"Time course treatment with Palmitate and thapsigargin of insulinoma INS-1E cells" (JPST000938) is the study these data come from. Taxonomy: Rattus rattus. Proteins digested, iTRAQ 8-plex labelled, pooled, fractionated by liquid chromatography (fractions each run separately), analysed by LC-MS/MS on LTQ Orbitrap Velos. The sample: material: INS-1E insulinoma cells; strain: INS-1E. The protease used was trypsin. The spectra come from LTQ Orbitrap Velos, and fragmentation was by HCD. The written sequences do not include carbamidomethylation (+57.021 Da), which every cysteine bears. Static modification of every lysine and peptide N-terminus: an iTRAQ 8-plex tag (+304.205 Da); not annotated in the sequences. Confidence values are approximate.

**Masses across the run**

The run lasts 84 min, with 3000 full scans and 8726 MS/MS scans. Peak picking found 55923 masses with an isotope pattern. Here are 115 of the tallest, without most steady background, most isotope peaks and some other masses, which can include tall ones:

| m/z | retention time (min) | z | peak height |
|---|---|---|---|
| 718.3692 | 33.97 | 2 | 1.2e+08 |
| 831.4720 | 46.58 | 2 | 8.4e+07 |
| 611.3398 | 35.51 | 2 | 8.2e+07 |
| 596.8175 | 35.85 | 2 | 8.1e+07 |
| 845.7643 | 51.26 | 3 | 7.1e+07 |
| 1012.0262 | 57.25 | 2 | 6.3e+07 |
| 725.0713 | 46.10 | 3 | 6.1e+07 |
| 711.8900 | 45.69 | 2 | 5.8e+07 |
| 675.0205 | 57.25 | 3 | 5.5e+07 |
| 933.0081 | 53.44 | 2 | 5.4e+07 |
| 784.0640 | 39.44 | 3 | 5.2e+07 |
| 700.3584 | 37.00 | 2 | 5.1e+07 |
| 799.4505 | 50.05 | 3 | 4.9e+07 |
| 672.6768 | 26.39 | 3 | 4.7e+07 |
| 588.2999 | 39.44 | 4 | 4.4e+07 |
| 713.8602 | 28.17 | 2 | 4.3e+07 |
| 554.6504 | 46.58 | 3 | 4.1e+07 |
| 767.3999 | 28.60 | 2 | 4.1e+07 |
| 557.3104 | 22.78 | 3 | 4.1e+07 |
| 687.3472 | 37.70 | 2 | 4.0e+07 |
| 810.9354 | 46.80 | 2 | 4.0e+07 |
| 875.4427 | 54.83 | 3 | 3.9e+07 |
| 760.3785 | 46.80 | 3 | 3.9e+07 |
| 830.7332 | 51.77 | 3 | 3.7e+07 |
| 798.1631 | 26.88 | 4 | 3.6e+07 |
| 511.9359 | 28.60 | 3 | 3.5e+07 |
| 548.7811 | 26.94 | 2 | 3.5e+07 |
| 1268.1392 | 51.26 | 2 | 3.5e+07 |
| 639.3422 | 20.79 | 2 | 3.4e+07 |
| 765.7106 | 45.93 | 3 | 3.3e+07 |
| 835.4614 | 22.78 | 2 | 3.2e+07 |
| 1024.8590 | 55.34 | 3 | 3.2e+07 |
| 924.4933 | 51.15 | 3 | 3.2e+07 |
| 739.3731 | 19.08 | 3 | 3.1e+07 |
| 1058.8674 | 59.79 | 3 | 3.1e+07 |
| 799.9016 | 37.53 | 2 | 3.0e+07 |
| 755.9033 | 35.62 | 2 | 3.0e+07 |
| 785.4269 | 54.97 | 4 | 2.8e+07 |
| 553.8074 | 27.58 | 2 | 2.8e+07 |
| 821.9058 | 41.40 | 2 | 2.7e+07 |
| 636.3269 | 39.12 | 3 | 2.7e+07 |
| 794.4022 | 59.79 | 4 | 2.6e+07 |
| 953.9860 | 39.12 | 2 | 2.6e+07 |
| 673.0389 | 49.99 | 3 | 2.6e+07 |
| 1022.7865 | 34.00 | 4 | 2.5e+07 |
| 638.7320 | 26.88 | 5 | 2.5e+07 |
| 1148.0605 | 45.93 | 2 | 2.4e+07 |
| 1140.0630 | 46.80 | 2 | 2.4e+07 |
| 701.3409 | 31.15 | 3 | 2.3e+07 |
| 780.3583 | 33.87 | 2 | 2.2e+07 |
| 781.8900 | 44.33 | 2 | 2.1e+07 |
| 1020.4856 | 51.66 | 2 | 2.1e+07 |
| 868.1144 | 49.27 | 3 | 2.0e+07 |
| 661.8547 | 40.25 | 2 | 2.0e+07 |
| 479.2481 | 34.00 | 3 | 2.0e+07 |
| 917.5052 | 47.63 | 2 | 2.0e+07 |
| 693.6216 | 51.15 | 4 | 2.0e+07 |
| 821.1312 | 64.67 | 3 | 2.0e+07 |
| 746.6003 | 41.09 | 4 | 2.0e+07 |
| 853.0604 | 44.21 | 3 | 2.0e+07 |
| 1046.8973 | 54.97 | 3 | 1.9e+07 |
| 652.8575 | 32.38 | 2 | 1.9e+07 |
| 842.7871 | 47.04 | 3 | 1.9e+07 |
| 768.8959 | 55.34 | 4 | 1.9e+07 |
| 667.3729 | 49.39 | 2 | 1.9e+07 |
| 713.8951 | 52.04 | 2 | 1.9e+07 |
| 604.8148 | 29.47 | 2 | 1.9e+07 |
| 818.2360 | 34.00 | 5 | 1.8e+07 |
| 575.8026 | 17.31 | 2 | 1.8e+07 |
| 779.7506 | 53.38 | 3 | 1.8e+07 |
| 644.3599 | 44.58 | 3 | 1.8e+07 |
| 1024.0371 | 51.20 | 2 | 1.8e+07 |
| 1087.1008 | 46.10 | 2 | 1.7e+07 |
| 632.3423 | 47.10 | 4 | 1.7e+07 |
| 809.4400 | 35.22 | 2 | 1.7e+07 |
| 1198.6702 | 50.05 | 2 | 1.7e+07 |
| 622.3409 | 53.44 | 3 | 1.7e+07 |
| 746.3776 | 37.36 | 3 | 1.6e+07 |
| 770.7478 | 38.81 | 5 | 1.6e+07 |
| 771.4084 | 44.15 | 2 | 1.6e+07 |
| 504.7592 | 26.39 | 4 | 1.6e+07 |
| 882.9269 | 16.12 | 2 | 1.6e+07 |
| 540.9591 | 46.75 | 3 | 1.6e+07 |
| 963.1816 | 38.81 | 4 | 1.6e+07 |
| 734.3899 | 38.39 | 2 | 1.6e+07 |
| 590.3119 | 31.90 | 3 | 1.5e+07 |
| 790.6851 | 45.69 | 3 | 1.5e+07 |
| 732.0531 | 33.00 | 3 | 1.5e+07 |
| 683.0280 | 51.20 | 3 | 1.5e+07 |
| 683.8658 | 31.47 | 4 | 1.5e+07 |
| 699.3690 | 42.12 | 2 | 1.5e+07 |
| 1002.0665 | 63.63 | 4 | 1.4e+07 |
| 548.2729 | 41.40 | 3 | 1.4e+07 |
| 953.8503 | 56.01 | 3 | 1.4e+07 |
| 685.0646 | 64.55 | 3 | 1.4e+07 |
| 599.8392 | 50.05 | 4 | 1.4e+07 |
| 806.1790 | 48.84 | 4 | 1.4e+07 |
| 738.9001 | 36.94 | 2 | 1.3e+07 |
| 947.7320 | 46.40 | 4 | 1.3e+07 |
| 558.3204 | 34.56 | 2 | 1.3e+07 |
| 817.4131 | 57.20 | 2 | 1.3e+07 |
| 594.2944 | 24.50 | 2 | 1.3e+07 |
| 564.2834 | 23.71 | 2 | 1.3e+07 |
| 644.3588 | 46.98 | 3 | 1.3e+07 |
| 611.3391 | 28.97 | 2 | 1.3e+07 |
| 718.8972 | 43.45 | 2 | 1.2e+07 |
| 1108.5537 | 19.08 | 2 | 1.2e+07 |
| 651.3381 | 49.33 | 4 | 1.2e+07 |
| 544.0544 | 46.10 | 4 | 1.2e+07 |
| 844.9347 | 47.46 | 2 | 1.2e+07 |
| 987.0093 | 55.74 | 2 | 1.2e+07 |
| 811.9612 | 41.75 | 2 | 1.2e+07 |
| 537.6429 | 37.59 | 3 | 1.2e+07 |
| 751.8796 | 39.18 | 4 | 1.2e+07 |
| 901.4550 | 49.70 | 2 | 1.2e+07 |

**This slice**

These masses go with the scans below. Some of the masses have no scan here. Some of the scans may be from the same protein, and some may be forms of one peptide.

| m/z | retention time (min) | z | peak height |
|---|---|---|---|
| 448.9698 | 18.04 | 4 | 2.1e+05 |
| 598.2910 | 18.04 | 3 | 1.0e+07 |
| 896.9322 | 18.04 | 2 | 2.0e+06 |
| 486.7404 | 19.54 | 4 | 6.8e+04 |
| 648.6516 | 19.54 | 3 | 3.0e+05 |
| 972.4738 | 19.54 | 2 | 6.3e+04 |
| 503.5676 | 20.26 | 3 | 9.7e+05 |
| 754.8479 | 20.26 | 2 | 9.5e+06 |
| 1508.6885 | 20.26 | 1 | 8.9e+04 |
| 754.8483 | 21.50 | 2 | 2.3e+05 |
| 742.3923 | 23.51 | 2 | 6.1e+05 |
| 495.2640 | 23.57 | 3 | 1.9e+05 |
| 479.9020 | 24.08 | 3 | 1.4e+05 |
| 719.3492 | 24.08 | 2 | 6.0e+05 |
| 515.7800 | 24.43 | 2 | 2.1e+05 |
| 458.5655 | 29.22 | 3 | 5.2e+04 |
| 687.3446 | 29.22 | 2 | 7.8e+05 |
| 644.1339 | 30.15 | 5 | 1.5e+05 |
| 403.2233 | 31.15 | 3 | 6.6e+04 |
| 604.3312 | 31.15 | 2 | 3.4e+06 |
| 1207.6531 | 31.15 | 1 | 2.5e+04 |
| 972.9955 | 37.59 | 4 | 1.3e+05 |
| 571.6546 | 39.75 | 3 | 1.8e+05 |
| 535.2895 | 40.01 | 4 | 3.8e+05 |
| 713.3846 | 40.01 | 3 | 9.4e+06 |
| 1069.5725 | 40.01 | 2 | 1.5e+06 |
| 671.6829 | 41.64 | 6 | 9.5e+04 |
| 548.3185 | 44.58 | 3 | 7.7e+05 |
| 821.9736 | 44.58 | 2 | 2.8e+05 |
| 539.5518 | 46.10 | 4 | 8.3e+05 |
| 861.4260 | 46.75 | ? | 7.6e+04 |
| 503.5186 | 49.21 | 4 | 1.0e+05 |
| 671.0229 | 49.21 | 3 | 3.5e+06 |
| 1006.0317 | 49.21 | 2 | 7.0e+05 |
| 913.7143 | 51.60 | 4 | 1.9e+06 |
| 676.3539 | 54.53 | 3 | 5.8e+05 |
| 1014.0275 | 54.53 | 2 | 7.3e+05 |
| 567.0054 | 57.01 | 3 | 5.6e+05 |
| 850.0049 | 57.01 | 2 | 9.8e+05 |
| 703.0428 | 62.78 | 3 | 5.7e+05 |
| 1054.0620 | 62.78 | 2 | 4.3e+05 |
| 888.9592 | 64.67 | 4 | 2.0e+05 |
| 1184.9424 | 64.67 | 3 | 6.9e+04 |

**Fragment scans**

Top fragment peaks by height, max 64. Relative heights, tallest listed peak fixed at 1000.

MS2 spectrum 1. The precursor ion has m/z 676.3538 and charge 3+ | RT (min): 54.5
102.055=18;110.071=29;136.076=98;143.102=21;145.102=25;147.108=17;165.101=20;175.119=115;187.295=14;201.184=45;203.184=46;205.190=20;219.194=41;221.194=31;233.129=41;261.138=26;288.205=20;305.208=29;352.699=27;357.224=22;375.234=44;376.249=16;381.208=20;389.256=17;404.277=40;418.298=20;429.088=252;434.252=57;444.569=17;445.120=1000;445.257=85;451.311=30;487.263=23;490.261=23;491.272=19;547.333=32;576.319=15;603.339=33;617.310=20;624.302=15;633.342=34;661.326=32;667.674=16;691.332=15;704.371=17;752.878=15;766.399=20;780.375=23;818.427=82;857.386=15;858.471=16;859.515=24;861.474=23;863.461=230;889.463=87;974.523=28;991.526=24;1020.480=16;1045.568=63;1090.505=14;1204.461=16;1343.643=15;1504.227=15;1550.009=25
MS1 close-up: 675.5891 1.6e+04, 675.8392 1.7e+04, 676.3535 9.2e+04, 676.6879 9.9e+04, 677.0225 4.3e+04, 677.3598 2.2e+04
Candidate peptides:
1. VGDGAGGAFQPYLDSLR, probability 99%
What each peak is: 136.076 (Imm-Y), 175.119 (y1), 288.205 (y2), 305.208 (whole tag), 357.224 (y3-18), 375.234 (y3), 404.277 (b1), 487.263 (y8-18^2), 490.261 (y4), 576.319 (b3), 603.339 (y5), 633.342 (b4), 704.371 (b5), 766.399 (y6), 818.427 (b7), 861.474 (a8), 863.461 (y7), 889.463 (b8), 974.523 (y8-17), 991.526 (y8)

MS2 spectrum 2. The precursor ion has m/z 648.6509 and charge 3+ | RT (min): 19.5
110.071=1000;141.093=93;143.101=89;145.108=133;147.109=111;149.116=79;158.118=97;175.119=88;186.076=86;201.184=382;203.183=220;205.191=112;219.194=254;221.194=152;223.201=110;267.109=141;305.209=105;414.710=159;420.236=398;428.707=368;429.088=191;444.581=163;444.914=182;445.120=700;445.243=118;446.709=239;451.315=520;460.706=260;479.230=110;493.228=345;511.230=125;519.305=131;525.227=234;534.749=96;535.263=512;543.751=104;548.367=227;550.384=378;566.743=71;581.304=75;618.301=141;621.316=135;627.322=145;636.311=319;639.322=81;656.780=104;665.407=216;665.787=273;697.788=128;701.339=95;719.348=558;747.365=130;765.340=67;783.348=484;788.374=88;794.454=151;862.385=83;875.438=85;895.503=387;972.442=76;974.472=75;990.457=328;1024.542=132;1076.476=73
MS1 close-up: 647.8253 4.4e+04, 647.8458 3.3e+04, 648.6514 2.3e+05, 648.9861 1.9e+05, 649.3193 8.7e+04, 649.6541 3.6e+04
Candidate peptides:
1. DDTM[+15.9949]HETEDVK, probability 99%
What each peak is: 110.071 (Imm-H), 267.109 (int HE), 305.209 (whole tag), 420.236 (b1), 451.315 (y1), 460.706 (b5^2), 525.227 (b6^2), 535.263 (b2), 550.384 (y2), 566.743 (b7-18^2), 581.304 (y7^2), 618.301 (b3-18), 627.322 (precursor-64^3), 636.311 (b3), 665.407 (y3), 697.788 (b9^2), 719.348 (b4-64), 765.340 (b4-18), 783.348 (b4), 794.454 (y4), 895.503 (y5), 1024.542 (y6)

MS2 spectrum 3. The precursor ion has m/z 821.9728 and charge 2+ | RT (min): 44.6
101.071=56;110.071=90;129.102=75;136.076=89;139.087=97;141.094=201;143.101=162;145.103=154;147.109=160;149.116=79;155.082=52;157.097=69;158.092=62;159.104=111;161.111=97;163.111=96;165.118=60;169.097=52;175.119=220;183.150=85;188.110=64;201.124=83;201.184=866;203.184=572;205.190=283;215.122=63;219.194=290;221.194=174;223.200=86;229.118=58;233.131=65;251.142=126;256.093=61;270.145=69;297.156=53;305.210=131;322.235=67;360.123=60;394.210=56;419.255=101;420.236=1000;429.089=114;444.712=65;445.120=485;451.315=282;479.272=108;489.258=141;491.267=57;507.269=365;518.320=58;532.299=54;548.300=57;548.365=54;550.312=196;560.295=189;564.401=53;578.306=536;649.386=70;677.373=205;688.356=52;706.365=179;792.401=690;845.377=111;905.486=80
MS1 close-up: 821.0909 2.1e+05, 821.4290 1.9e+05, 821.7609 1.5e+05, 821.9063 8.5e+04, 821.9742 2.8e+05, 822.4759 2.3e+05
Candidate peptides:
1. DSAVDLSSLK, probability 99%
What each peak is: 305.210 (whole tag), 420.236 (b1), 451.315 (y1), 479.272 (a2), 489.258 (b2-18), 507.269 (b2), 550.312 (a3), 560.295 (b3-18), 564.401 (y2), 578.306 (b3), 649.386 (a4), 677.373 (b4), 792.401 (b5), 905.486 (b6)

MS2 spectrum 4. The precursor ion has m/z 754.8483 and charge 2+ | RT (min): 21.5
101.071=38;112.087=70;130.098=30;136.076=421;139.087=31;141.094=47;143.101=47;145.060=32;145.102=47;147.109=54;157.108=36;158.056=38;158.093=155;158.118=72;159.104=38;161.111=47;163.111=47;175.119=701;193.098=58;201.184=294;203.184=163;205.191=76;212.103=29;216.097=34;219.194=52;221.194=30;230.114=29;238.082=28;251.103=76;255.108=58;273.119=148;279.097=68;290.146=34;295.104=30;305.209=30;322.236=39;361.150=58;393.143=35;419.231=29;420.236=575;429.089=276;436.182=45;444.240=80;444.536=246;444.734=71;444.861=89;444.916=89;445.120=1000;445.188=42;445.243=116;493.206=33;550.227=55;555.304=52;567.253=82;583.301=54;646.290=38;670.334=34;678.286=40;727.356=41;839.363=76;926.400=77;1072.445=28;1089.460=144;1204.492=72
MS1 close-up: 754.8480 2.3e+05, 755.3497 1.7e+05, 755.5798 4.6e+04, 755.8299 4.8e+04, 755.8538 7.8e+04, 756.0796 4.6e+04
Candidate peptides:
1. DYSGSQGGYDR, probability 99%
What each peak is: 101.071 (Imm-Q), 112.087 (Imm-R-17), 136.076 (Imm-Y), 145.060 (int SG), 157.108 (y1-18), 158.093 (y1-17), 175.119 (y1), 216.097 (int SQ), 251.103 (int YS), 273.119 (y2-17), 279.097 (int YD), 290.146 (y2), 305.209 (whole tag), 393.143 (int GGYD), 420.236 (b1), 436.182 (y3-17), 493.206 (y4-17), 550.227 (y5-17), 555.304 (a2), 567.253 (y5), 583.301 (b2), 670.334 (b3), 678.286 (y6-17), 727.356 (b4), 839.363 (y8), 926.400 (y9), 1089.460 (y10)

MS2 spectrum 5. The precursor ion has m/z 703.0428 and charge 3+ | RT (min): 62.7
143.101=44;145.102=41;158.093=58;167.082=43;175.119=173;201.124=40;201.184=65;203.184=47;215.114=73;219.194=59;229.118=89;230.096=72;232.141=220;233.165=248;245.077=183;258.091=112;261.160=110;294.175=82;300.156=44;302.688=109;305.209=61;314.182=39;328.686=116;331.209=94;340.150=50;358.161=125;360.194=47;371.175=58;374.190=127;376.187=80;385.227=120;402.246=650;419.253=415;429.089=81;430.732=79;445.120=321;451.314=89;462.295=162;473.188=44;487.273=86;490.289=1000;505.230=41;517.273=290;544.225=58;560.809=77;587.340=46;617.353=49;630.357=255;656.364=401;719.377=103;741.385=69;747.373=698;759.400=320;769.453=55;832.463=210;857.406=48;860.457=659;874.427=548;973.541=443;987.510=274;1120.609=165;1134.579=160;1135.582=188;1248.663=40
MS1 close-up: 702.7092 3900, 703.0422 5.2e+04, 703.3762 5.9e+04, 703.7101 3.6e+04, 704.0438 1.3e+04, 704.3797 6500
Candidate peptides:
1. NAPCILFIDEIDAVGR, probability 99%
What each peak is: 158.093 (y1-17), 175.119 (y1), 201.124 (int ID-28), 215.114 (y2-17), 229.118 (int ID), 230.096 (int PC-28), 232.141 (y2), 233.165 (int LF-28), 245.077 (int DE), 258.091 (int PC), 261.160 (int LF), 300.156 (int IDA), 305.209 (whole tag), 314.182 (y3-17), 331.209 (y3), 340.150 (int IDE-18), 358.161 (int IDE), 371.175 (int PCI), 376.187 (int FID), 402.246 (y4), 419.253 (b1), 462.295 (a2), 473.188 (int DEID), 490.289 (b2), 505.230 (int FIDE), 517.273 (y5), 587.340 (b3), 630.357 (y6), 719.377 (a4), 741.385 (y7-18), 747.373 (b4), 759.400 (y7), 832.463 (a5), 857.406 (y8-17), 860.457 (b5), 874.427 (y8), 973.541 (b6), 987.510 (y9), 1120.609 (b7), 1134.579 (y10), 1135.582 (y10+i)

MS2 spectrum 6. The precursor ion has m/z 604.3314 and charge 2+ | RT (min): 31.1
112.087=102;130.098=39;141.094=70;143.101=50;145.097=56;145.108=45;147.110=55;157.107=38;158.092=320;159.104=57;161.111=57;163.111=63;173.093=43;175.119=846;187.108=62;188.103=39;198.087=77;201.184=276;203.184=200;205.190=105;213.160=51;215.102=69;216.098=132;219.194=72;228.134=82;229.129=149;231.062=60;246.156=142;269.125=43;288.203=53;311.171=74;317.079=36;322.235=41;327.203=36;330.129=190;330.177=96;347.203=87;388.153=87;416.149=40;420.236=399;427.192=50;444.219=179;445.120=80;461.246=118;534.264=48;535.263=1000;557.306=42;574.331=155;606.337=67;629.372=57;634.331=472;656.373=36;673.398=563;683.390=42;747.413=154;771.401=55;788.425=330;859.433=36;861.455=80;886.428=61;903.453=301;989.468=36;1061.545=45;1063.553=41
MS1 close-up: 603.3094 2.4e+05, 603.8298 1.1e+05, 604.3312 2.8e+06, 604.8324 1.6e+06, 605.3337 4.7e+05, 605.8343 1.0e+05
Candidate peptides:
1. DDVLNTAR, probability 99%
What each peak is: 112.087 (Imm-R-17), 145.097 (int TA-28), 157.107 (y1-18), 158.092 (y1-17), 173.093 (int TA), 175.119 (y1), 187.108 (int DV-28), 188.103 (int NT-28), 198.087 (int NT-18), 213.160 (int VL), 215.102 (int DV), 216.098 (int NT), 228.134 (int LN), 229.129 (y2-17), 246.156 (y2), 327.203 (int VLN), 330.177 (y3-17), 347.203 (y3), 420.236 (b1), 444.219 (y4-17), 461.246 (y4), 535.263 (b2), 557.306 (y5-17), 574.331 (y5), 606.337 (a3), 634.331 (b3), 656.373 (y6-17), 673.398 (y6), 747.413 (b4), 771.401 (y7-17), 788.425 (y7), 861.455 (b5)

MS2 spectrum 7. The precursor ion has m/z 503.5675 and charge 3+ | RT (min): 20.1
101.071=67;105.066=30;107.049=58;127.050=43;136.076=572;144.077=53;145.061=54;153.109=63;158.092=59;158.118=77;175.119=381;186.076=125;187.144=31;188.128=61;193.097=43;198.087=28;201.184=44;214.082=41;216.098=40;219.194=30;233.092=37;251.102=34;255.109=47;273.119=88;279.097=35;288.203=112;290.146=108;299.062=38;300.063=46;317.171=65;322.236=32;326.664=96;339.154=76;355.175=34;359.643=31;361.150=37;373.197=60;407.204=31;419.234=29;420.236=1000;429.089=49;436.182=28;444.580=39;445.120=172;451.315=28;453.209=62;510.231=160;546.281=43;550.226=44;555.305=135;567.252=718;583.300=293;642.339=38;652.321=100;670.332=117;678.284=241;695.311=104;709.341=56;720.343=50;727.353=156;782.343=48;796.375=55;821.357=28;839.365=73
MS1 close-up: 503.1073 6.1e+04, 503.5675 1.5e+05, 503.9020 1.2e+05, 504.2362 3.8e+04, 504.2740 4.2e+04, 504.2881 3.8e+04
Same neutral mass as scan 4, in a different charge state. The peaks in common include that scan's b1, b2, b3, b4, y1, y2, y5 and y8.
Candidate peptides:
1. DYSGSQGGYDR, probability 99%
What each peak is: 101.071 (Imm-Q), 127.050 (int SG-18), 136.076 (Imm-Y), 145.061 (int SG), 158.092 (y1-17), 175.119 (y1), 198.087 (int SQ-18), 216.098 (int SQ), 233.092 (int YS-18), 251.102 (int YS), 273.119 (y2-17), 279.097 (int YD), 290.146 (y2), 339.154 (y6-18^2), 420.236 (b1), 436.182 (y3-17), 453.209 (y3), 510.231 (y4), 550.226 (y5-17), 555.305 (a2), 567.252 (y5), 583.300 (b2), 642.339 (a3), 652.321 (b3-18), 670.332 (b3), 678.284 (y6-17), 695.311 (y6), 709.341 (b4-18), 727.353 (b4), 782.343 (y7), 796.375 (b5-18), 821.357 (y8-18), 839.365 (y8)

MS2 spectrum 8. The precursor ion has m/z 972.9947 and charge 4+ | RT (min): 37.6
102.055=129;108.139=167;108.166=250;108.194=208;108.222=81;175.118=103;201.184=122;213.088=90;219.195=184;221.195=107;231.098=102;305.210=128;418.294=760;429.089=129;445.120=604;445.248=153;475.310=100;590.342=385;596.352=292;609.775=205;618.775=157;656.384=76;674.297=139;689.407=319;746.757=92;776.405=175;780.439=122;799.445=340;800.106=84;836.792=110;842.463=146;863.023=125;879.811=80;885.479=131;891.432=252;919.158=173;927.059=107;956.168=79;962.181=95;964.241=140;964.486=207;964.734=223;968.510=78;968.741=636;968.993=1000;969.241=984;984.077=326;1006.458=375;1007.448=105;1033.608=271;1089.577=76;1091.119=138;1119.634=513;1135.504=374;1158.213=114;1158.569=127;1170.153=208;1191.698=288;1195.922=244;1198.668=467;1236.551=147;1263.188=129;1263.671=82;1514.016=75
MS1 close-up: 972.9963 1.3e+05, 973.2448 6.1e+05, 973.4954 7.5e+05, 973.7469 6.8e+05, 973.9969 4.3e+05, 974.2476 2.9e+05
Candidate peptides: no confident match

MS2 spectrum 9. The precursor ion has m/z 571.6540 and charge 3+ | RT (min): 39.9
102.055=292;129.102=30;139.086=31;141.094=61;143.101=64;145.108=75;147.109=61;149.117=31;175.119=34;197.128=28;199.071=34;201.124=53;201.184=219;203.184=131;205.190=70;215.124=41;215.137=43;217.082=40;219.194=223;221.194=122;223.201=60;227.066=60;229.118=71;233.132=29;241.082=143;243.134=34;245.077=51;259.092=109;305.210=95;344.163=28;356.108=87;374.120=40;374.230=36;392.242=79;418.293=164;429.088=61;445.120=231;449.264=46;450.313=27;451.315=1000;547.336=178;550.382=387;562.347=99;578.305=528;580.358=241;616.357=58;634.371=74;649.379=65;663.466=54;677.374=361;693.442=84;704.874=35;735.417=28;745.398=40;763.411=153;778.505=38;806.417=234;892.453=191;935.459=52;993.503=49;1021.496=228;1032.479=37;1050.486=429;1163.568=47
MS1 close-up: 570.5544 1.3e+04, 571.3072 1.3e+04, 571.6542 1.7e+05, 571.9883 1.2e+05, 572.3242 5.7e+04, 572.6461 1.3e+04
Candidate peptides:
1. SGEVEEDLVK, probability 99%
What each peak is: 102.055 (Imm-E), 201.124 (int EV-28), 217.082 (int ED-28), 227.066 (int ED-18), 229.118 (int EV), 241.082 (int EE-18), 245.077 (int ED), 259.092 (int EE), 305.210 (whole tag), 356.108 (int EED-18), 374.120 (int EED), 392.242 (b1), 449.264 (b2), 451.315 (y1), 550.382 (y2), 578.305 (b3), 649.379 (a4), 663.466 (y3), 677.374 (b4), 806.417 (b5), 935.459 (b6), 1032.479 (b7-18), 1050.486 (b7), 1163.568 (b8)

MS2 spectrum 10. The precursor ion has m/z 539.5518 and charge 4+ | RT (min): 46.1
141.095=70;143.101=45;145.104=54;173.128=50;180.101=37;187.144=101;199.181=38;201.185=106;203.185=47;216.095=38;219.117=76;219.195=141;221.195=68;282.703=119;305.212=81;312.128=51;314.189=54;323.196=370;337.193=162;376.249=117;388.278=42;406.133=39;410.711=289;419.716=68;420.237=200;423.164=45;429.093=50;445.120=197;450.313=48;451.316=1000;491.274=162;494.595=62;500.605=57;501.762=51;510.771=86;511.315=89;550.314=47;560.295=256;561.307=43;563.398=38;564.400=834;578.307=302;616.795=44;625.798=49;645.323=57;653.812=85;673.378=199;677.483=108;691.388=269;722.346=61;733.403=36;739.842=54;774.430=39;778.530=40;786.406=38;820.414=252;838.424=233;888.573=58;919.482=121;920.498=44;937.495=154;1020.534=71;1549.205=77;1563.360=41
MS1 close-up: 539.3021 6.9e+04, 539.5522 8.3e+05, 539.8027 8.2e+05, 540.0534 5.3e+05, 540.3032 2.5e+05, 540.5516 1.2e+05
Candidate peptides: unidentified

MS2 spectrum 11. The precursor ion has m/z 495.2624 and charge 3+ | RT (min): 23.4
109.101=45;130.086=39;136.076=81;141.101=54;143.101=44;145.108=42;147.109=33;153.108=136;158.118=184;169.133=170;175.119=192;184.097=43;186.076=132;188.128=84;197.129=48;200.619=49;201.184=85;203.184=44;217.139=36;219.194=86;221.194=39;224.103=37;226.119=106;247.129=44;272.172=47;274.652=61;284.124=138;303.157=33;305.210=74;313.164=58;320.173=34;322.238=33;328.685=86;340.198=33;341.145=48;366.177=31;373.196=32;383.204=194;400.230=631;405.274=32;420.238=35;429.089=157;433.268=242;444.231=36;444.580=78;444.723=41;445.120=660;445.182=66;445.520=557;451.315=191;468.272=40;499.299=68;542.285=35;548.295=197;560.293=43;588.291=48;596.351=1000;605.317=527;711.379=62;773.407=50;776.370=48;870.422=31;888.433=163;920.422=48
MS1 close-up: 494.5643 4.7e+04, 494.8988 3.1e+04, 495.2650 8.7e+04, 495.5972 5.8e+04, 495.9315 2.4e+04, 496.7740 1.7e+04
Candidate peptides:
1. QDGPADPVPQR, probability 99%
What each peak is: 169.133 (int PV-28), 175.119 (y1), 197.129 (int PV), 200.619 (y3^2), 226.119 (int PQ), 284.124 (int PAD), 305.210 (whole tag), 341.145 (int DGPA), 383.204 (y3-17), 400.230 (y3), 405.274 (a1), 433.268 (b1), 499.299 (y4), 548.295 (b2), 588.291 (b3-17), 596.351 (y5), 605.317 (b3), 711.379 (y6), 773.407 (b5), 870.422 (b6-18), 888.433 (b6)

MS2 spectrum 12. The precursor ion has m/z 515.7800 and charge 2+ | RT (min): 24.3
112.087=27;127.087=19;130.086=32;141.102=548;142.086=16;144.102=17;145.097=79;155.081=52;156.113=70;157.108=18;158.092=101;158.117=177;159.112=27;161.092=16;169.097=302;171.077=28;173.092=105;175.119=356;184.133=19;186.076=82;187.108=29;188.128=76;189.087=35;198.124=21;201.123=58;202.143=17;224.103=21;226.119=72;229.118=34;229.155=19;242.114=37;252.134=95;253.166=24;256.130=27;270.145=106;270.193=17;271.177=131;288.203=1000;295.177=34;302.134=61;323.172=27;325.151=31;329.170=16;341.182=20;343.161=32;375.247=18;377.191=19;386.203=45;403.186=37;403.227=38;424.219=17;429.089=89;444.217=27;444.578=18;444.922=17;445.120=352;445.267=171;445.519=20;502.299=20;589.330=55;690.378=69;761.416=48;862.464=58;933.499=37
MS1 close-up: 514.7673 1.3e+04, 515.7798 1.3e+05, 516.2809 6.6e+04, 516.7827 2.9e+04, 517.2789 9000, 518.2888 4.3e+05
Candidate peptides: unknown

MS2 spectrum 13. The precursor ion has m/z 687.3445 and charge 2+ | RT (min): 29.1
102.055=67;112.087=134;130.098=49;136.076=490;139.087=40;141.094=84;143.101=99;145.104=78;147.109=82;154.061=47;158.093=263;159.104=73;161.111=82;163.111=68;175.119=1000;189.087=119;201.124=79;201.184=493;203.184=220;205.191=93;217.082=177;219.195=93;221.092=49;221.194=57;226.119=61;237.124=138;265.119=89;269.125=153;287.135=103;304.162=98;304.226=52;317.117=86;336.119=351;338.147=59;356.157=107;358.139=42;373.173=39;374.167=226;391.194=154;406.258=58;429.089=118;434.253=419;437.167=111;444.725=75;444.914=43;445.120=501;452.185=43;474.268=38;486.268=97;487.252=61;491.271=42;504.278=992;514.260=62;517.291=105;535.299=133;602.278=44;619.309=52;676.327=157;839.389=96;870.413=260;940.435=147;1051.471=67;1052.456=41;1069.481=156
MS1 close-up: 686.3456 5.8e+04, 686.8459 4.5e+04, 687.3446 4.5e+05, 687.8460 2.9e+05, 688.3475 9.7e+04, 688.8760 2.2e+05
Candidate peptides:
1. ETYGDISER, probability 99%
What each peak is: 102.055 (Imm-E), 112.087 (Imm-R-17), 136.076 (Imm-Y), 158.093 (y1-17), 175.119 (y1), 189.087 (int SE-28), 201.124 (int IS), 217.082 (int SE), 221.092 (int YG), 237.124 (int TY-28), 265.119 (int TY), 287.135 (y2-17), 304.162 (y2), 336.119 (int YGD), 373.173 (int GDIS), 374.167 (y3-17), 391.194 (y3), 406.258 (a1), 434.253 (b1), 437.167 (int TYGD), 486.268 (y4-18), 487.252 (y4-17), 504.278 (y4), 517.291 (b2-18), 535.299 (b2), 602.278 (y5-17), 619.309 (y5), 676.327 (y6), 839.389 (y7), 870.413 (b5), 940.435 (y8)

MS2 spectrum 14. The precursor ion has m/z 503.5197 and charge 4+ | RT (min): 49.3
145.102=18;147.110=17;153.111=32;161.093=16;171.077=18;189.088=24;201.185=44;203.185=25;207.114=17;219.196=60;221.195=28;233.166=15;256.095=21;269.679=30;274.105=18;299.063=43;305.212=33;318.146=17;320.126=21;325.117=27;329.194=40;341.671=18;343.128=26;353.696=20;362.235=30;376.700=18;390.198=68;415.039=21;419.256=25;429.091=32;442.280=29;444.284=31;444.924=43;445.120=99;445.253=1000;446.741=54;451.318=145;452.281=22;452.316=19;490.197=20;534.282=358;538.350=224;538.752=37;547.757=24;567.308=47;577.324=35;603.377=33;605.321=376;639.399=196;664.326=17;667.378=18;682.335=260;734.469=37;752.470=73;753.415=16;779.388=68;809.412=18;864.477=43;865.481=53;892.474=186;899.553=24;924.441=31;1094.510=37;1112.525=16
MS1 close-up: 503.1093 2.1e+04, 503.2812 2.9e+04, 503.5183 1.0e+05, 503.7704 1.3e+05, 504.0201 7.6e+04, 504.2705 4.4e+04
Candidate peptides:
1. GGDAFGDTSFLTSK, probability 99%
What each peak is: 256.095 (int GDT-18), 269.679 (y2^2), 274.105 (int GDT), 305.212 (whole tag), 320.126 (int FGD), 362.235 (b1), 419.256 (b2), 451.318 (y1), 452.316 (y1+i), 534.282 (b3), 538.350 (y2), 577.324 (a4), 605.321 (b4), 639.399 (y3), 734.469 (y4-18), 809.412 (b6), 899.553 (y5), 924.441 (b7), 1094.510 (b9-18), 1112.525 (b9)

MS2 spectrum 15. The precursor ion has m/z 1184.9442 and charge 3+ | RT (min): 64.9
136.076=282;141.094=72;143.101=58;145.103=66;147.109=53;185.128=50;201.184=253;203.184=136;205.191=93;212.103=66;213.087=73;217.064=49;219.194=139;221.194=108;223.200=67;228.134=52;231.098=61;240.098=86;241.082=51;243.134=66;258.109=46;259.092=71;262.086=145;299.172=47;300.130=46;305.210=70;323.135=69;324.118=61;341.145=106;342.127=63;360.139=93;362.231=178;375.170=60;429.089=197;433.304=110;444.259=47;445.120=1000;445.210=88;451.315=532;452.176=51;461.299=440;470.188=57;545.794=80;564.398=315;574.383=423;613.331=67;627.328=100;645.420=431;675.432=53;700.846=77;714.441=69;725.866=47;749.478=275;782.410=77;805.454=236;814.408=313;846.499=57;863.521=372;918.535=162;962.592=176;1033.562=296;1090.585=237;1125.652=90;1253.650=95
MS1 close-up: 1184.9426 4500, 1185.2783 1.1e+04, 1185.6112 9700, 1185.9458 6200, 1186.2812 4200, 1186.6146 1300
Candidate peptides:
1. GVLACLDGYM[+15.9949]NIALEQTEEYVNGQLK, probability 99%
What each peak is: 136.076 (Imm-Y), 185.128 (int LA), 213.087 (int TE-18), 228.134 (int NI), 231.098 (int TE), 240.098 (int EQ-18), 241.082 (int EE-18), 243.134 (int LE), 258.109 (int EQ), 259.092 (int EE), 262.086 (int M[+15.9949]N), 299.172 (int NIA), 300.130 (int NGQ), 305.210 (whole tag), 342.127 (int TEE-18), 360.139 (int TEE), 362.231 (b1), 375.170 (int M[+15.9949]NI), 433.304 (a2), 451.315 (y1), 461.299 (b2), 564.398 (y2), 574.383 (b3), 645.420 (b4), 675.432 (y3-17), 749.478 (y4), 805.454 (b5), 846.499 (y5-17), 863.521 (y5), 918.535 (b6), 962.592 (y6), 1033.562 (b7), 1090.585 (b8), 1125.652 (y7), 1253.650 (b9)

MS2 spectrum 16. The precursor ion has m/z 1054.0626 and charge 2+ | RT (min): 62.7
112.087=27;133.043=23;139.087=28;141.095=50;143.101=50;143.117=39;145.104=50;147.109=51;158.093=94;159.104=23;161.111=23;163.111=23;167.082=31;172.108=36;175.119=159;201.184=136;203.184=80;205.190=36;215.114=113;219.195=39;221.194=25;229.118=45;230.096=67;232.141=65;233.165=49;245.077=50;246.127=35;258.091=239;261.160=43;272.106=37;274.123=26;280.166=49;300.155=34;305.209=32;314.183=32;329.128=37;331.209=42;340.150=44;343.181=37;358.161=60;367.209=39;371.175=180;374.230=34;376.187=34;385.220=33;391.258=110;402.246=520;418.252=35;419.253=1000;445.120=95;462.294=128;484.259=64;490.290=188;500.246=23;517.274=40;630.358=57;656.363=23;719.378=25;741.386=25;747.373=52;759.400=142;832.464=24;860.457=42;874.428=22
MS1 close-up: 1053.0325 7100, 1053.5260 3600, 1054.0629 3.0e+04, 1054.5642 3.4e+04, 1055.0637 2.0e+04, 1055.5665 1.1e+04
The same neutral mass as scan 5, at another charge and at about the same time. The peaks in common include that scan's y1, y2, y3, y4, y5, y6, y7 and y8.
Candidate peptides:
1. NAPCILFIDEIDAVGR, probability 99%
What each peak is: 112.087 (Imm-R-17), 133.043 (Imm-C(cam)), 158.093 (y1-17), 175.119 (y1), 215.114 (y2-17), 229.118 (int ID), 230.096 (int PC-28), 232.141 (y2), 233.165 (int LF-28), 245.077 (int DE), 246.127 (int CI-28), 258.091 (int PC), 261.160 (int LF), 274.123 (int CI), 300.155 (int IDA), 305.209 (whole tag), 314.183 (y3-17), 329.128 (int APC), 331.209 (y3), 340.150 (int IDE-18), 358.161 (int IDE), 371.175 (int PCI), 376.187 (int FID), 385.220 (y4-17), 391.258 (a1), 402.246 (y4), 419.253 (b1), 462.294 (a2), 484.259 (int PCIL), 490.290 (b2), 500.246 (y5-17), 517.274 (y5), 630.358 (y6), 719.378 (a4), 741.386 (y7-18), 747.373 (b4), 759.400 (y7), 832.464 (a5), 860.457 (b5), 874.428 (y8)

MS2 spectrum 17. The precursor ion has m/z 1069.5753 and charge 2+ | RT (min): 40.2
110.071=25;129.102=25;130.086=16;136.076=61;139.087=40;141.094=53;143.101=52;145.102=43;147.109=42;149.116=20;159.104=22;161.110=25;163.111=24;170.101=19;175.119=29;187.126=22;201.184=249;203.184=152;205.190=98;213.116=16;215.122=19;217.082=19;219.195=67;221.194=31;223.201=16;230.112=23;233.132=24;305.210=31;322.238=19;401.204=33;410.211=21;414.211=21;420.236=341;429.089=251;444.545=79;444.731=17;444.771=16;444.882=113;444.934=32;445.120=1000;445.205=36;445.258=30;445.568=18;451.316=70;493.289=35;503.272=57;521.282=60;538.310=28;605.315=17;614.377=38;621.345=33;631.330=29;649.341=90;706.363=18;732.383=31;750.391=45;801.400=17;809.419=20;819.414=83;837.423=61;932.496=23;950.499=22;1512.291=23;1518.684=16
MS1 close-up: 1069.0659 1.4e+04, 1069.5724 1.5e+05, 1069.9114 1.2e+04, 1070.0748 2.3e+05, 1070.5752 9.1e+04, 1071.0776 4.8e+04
Candidate peptides:
1. DTQTSITDSSAIYK, probability 99%
What each peak is: 136.076 (Imm-Y), 305.210 (whole tag), 420.236 (b1), 451.316 (y1), 493.289 (a2), 503.272 (b2-18), 521.282 (b2), 614.377 (y2), 621.345 (a3), 631.330 (b3-18), 649.341 (b3), 732.383 (b4-18), 750.391 (b4), 809.419 (y12^2), 819.414 (b5-18), 837.423 (b5), 932.496 (b6-18), 950.499 (b6)

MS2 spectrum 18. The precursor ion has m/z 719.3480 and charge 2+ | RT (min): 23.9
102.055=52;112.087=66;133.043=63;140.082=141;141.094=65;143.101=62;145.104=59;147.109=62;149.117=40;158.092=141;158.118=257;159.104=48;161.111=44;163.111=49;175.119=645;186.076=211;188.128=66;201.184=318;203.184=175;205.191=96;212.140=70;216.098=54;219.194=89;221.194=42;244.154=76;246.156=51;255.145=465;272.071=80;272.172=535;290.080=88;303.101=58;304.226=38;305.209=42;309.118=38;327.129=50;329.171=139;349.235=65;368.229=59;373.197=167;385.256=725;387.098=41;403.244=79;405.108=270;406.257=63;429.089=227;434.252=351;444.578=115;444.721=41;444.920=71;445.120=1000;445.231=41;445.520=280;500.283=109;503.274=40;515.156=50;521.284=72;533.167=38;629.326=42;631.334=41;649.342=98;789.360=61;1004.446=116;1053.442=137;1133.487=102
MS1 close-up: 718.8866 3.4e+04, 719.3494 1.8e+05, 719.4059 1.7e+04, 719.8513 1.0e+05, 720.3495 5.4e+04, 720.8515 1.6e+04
Candidate peptides:
1. ESQCEDIPR, probability 99%
What each peak is: 102.055 (Imm-E), 112.087 (Imm-R-17), 133.043 (Imm-C(cam)), 158.092 (y1-17), 175.119 (y1), 216.098 (int SQ), 255.145 (y2-17), 272.071 (int CE-18), 272.172 (y2), 290.080 (int CE), 305.209 (whole tag), 368.229 (y3-17), 385.256 (y3), 387.098 (int CED-18), 405.108 (int CED), 406.257 (a1), 434.252 (b1), 500.283 (y4), 503.274 (b2-18), 521.284 (b2), 533.167 (int QCED), 629.326 (y5), 631.334 (b3-18), 649.342 (b3), 789.360 (y6), 1004.446 (y8), 1053.442 (b6)

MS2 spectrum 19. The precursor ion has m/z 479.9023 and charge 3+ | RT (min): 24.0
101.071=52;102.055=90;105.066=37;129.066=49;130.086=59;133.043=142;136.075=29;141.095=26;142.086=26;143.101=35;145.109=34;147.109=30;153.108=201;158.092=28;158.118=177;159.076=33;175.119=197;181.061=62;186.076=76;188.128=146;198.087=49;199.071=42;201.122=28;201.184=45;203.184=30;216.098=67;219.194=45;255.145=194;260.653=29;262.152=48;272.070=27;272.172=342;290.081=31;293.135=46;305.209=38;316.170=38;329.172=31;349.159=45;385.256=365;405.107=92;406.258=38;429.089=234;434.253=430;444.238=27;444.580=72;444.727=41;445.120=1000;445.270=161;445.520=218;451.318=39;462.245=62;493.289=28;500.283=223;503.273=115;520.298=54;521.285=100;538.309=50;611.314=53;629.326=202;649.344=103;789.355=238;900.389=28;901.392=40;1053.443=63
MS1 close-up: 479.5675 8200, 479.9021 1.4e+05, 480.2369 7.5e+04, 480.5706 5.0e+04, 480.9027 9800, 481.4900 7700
The same neutral mass as scan 18, at another charge and at about the same time. Recurring here: that scan's b3, b6, y1, y2, y3, y4, y5 and y6.
Candidate peptides:
1. ESQCEDIPR, probability 99%
What each peak is: 101.071 (Imm-Q), 102.055 (Imm-E), 133.043 (Imm-C(cam)), 158.092 (y1-17), 175.119 (y1), 198.087 (int SQ-18), 216.098 (int SQ), 255.145 (y2-17), 272.070 (int CE-18), 272.172 (y2), 290.081 (int CE), 305.209 (whole tag), 385.256 (y3), 405.107 (int CED), 406.258 (a1), 434.253 (b1), 493.289 (a2), 500.283 (y4), 503.273 (b2-18), 521.285 (b2), 611.314 (y5-18), 629.326 (y5), 649.344 (b3), 789.355 (y6), 900.389 (y7-17), 1053.443 (b6)

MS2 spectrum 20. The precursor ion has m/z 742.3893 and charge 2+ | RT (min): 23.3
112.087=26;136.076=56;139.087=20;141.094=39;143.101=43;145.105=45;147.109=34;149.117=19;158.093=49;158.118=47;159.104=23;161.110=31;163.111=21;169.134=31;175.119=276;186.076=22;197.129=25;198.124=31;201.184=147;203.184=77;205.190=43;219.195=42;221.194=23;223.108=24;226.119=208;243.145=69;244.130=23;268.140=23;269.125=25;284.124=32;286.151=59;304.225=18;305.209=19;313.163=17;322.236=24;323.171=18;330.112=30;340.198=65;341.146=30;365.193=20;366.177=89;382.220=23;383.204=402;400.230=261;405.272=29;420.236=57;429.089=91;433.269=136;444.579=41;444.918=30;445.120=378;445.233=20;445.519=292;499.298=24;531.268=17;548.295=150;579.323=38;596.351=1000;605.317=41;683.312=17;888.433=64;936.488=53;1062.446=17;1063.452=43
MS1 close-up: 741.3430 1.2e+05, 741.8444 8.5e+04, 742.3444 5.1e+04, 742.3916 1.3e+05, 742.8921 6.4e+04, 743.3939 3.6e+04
The same neutral mass as scan 11, at another charge and at about the same time. Recurring here: scan 11's b1, b2, b3, b6, y1, y3, y4 and y5.
Candidate peptides:
1. QDGPADPVPQR, probability 99%
What each peak is: 112.087 (Imm-R-17), 158.093 (y1-17), 169.134 (int PV-28), 175.119 (y1), 197.129 (int PV), 198.124 (int PQ-28), 226.119 (int PQ), 284.124 (int PAD), 286.151 (y2-17), 305.209 (whole tag), 341.146 (int DGPA), 382.220 (y3-18), 383.204 (y3-17), 400.230 (y3), 405.272 (a1), 433.269 (b1), 499.298 (y4), 531.268 (b2-17), 548.295 (b2), 579.323 (y5-17), 596.351 (y5), 605.317 (b3), 888.433 (b6), 936.488 (y9)

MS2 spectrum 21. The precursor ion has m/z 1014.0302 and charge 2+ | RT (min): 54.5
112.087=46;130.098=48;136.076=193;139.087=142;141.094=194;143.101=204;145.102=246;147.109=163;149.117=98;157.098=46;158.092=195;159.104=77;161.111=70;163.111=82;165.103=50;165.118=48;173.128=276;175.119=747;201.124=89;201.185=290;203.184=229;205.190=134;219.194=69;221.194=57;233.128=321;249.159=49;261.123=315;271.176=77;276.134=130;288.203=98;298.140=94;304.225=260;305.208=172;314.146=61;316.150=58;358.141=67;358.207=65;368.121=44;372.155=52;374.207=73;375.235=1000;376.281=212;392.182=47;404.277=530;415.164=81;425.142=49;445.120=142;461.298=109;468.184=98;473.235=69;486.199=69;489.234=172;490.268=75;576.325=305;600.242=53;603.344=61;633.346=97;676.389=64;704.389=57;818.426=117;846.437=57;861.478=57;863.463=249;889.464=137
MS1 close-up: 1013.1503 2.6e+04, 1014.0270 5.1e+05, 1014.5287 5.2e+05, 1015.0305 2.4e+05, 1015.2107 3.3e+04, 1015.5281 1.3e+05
Same neutral mass as scan 1, at another charge and at about the same time. Recurring here: that scan's b7, b8, y1, y2, y3, y4, y5 and y7.
Candidate peptides:
1. VGDGAGGAFQPYLDSLR, probability 99%
What each peak is: 112.087 (Imm-R-17), 136.076 (Imm-Y), 158.092 (y1-17), 173.128 (int SL-28), 175.119 (y1), 201.124 (int SL), 233.128 (int PY-28), 261.123 (int PY), 271.176 (y2-17), 276.134 (int FQ), 288.203 (y2), 298.140 (int LDS-18), 305.208 (whole tag), 316.150 (int LDS), 358.207 (y3-17), 374.207 (int PYL), 375.235 (y3), 376.281 (a1), 392.182 (int YLD), 404.277 (b1), 461.298 (b2), 473.235 (y4-17), 489.234 (int PYLD), 490.268 (y4), 576.325 (b3), 603.344 (y5), 633.346 (b4), 676.389 (a5), 704.389 (b5), 818.426 (b7), 846.437 (y7-17), 861.478 (a8), 863.463 (y7), 889.464 (b8)

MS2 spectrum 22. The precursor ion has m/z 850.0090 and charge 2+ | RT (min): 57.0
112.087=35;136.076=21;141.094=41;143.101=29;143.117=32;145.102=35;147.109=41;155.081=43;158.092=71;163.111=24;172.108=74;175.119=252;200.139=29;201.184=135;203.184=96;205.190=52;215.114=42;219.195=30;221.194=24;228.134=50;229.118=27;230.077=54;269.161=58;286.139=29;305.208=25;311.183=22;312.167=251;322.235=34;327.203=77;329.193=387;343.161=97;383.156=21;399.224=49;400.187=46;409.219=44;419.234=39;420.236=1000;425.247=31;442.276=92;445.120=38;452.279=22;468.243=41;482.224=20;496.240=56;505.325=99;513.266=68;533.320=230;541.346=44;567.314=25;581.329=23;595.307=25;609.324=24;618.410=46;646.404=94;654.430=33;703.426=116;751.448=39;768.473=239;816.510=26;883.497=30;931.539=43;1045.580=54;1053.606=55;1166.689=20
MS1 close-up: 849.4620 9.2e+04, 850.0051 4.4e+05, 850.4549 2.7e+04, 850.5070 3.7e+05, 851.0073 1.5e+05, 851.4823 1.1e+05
Candidate peptides:
1. DLIGIDNLVIPGR, probability 99%
What each peak is: 112.087 (Imm-R-17), 155.081 (int PG), 158.092 (y1-17), 175.119 (y1), 200.139 (int NL-28), 215.114 (y2-17), 228.134 (int NL), 229.118 (int ID), 230.077 (int DN), 286.139 (int GID), 305.208 (whole tag), 311.183 (y3-18), 312.167 (y3-17), 327.203 (int NLV), 329.193 (y3), 343.161 (int IDN), 399.224 (int IGID), 400.187 (int GIDN), 420.236 (b1), 425.247 (y4-17), 442.276 (y4), 505.325 (a2), 533.320 (b2), 541.346 (y5), 618.410 (a3), 646.404 (b3), 654.430 (y6), 703.426 (b4), 751.448 (y7-17), 768.473 (y7), 816.510 (b5), 883.497 (y8), 931.539 (b6), 1045.580 (b7), 1053.606 (y10), 1166.689 (y11)

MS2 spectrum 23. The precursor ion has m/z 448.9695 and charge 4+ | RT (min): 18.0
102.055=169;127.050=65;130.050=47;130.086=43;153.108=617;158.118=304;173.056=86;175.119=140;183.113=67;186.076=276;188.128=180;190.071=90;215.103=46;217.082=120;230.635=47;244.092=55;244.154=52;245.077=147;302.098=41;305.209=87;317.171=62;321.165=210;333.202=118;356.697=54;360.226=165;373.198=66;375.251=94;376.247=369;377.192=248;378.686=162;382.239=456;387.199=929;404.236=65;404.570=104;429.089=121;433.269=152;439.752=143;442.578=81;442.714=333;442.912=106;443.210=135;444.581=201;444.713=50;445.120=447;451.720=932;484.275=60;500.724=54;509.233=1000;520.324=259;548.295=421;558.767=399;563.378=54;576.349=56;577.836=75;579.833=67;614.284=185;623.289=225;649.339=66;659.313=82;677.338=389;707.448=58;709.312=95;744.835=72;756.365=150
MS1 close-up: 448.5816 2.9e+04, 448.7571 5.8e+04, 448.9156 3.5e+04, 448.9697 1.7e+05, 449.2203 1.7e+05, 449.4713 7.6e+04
Candidate peptides:
1. AGDEVDEPSERER, probability 99%
What each peak is: 102.055 (Imm-E), 173.056 (int GD), 175.119 (y1), 215.103 (int VD), 217.082 (int SE), 230.635 (y3^2), 245.077 (int DE), 302.098 (int GDE), 305.209 (whole tag), 376.247 (b1), 378.686 (y6-17^2), 387.199 (y6^2), 433.269 (b2), 442.714 (y7-18^2), 443.210 (y7-17^2), 444.713 (precursor-17^4), 451.720 (y7^2), 500.724 (y8-17^2), 509.233 (y8^2), 548.295 (b3), 558.767 (y9^2), 614.284 (y10-18^2), 623.289 (y10^2), 649.339 (a4), 677.338 (b4), 709.312 (y12^2), 756.365 (y6-17)

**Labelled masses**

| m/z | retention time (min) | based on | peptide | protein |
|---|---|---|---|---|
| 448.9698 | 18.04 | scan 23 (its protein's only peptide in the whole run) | AGDEVDEPSERER | Zfp512 (rests on one peptide) |
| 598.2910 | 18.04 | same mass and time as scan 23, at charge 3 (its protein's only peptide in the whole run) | AGDEVDEPSERER | Zfp512 (rests on one peptide) |
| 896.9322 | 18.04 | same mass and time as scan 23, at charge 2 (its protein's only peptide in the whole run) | AGDEVDEPSERER | Zfp512 (rests on one peptide) |
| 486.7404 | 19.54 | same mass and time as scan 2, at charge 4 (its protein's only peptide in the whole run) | DDTM[+15.9949]HETEDVK | Uqcrb (rests on one peptide) |
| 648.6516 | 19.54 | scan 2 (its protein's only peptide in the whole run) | DDTM[+15.9949]HETEDVK | Uqcrb (rests on one peptide) |
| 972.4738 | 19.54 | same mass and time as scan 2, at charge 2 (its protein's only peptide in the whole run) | DDTM[+15.9949]HETEDVK | Uqcrb (rests on one peptide) |
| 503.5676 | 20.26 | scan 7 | DYSGSQGGYDR | Rbm3 |
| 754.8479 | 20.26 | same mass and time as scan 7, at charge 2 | DYSGSQGGYDR | Rbm3 |
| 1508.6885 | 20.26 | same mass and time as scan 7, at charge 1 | DYSGSQGGYDR | Rbm3 |
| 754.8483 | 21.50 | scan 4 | DYSGSQGGYDR | Rbm3 |
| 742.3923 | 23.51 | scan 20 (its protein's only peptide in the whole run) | QDGPADPVPQR | Ddx54 (rests on one peptide) |
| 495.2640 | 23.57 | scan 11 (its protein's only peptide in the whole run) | QDGPADPVPQR | Ddx54 (rests on one peptide) |
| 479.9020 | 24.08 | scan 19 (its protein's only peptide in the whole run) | ESQCEDIPR | Srfbp1 (rests on one peptide) |
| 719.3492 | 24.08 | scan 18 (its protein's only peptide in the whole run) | ESQCEDIPR | Srfbp1 (rests on one peptide) |
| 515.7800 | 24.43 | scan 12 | unknown | - |
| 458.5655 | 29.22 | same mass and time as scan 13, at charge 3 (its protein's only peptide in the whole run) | ETYGDISER | Galnt4 (rests on one peptide) |
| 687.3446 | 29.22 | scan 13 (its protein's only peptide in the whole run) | ETYGDISER | Galnt4 (rests on one peptide) |
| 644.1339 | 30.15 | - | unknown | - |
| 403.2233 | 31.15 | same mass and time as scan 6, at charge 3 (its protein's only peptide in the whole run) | DDVLNTAR | Tmlhe (rests on one peptide) |
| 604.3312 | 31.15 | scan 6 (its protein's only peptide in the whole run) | DDVLNTAR | Tmlhe (rests on one peptide) |
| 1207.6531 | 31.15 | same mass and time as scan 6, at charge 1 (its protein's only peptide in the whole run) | DDVLNTAR | Tmlhe (rests on one peptide) |
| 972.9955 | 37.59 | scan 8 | unknown | - |
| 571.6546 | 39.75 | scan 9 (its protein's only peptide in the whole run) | SGEVEEDLVK | Kif20b (rests on one peptide) |
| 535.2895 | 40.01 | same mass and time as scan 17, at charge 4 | DTQTSITDSSAIYK | Srprb |
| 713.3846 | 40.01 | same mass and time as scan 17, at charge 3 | DTQTSITDSSAIYK | Srprb |
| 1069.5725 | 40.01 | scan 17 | DTQTSITDSSAIYK | Srprb |
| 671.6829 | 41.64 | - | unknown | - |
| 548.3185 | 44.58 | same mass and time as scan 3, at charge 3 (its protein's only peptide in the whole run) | DSAVDLSSLK | Bsn (rests on one peptide) |
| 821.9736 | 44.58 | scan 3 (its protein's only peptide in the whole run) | DSAVDLSSLK | Bsn (rests on one peptide) |
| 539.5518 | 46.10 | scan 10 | unknown | - |
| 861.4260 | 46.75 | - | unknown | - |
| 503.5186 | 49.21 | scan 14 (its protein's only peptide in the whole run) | GGDAFGDTSFLTSK | Cdc42ep4 (rests on one peptide) |
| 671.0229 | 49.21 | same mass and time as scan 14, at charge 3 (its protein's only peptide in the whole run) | GGDAFGDTSFLTSK | Cdc42ep4 (rests on one peptide) |
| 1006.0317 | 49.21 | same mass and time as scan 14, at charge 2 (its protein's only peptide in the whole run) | GGDAFGDTSFLTSK | Cdc42ep4 (rests on one peptide) |
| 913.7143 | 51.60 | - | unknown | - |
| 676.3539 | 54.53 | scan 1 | VGDGAGGAFQPYLDSLR | Srprb |
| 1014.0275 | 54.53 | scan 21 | VGDGAGGAFQPYLDSLR | Srprb |
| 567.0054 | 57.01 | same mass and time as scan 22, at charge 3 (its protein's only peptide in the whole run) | DLIGIDNLVIPGR | Farp1 (rests on one peptide) |
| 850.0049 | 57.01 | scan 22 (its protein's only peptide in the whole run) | DLIGIDNLVIPGR | Farp1 (rests on one peptide) |
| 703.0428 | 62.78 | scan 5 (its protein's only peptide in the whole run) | NAPCILFIDEIDAVGR | Afg3l2 (rests on one peptide) |
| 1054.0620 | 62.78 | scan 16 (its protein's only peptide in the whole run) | NAPCILFIDEIDAVGR | Afg3l2 (rests on one peptide) |
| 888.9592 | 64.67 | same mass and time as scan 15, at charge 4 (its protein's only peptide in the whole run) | GVLACLDGYM[+15.9949]NIALEQTEEYVNGQLK | Lsm6 (rests on one peptide) |
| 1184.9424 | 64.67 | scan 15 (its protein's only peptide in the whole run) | GVLACLDGYM[+15.9949]NIALEQTEEYVNGQLK | Lsm6 (rests on one peptide) |

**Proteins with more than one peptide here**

- Scans 1, 17 and 21: 2 peptides of Signal recognition particle receptor subunit beta (Srprb, Q4FZX7, Rattus norvegicus). These scans cover residues 9-25 and 89-102 of its 269 residues.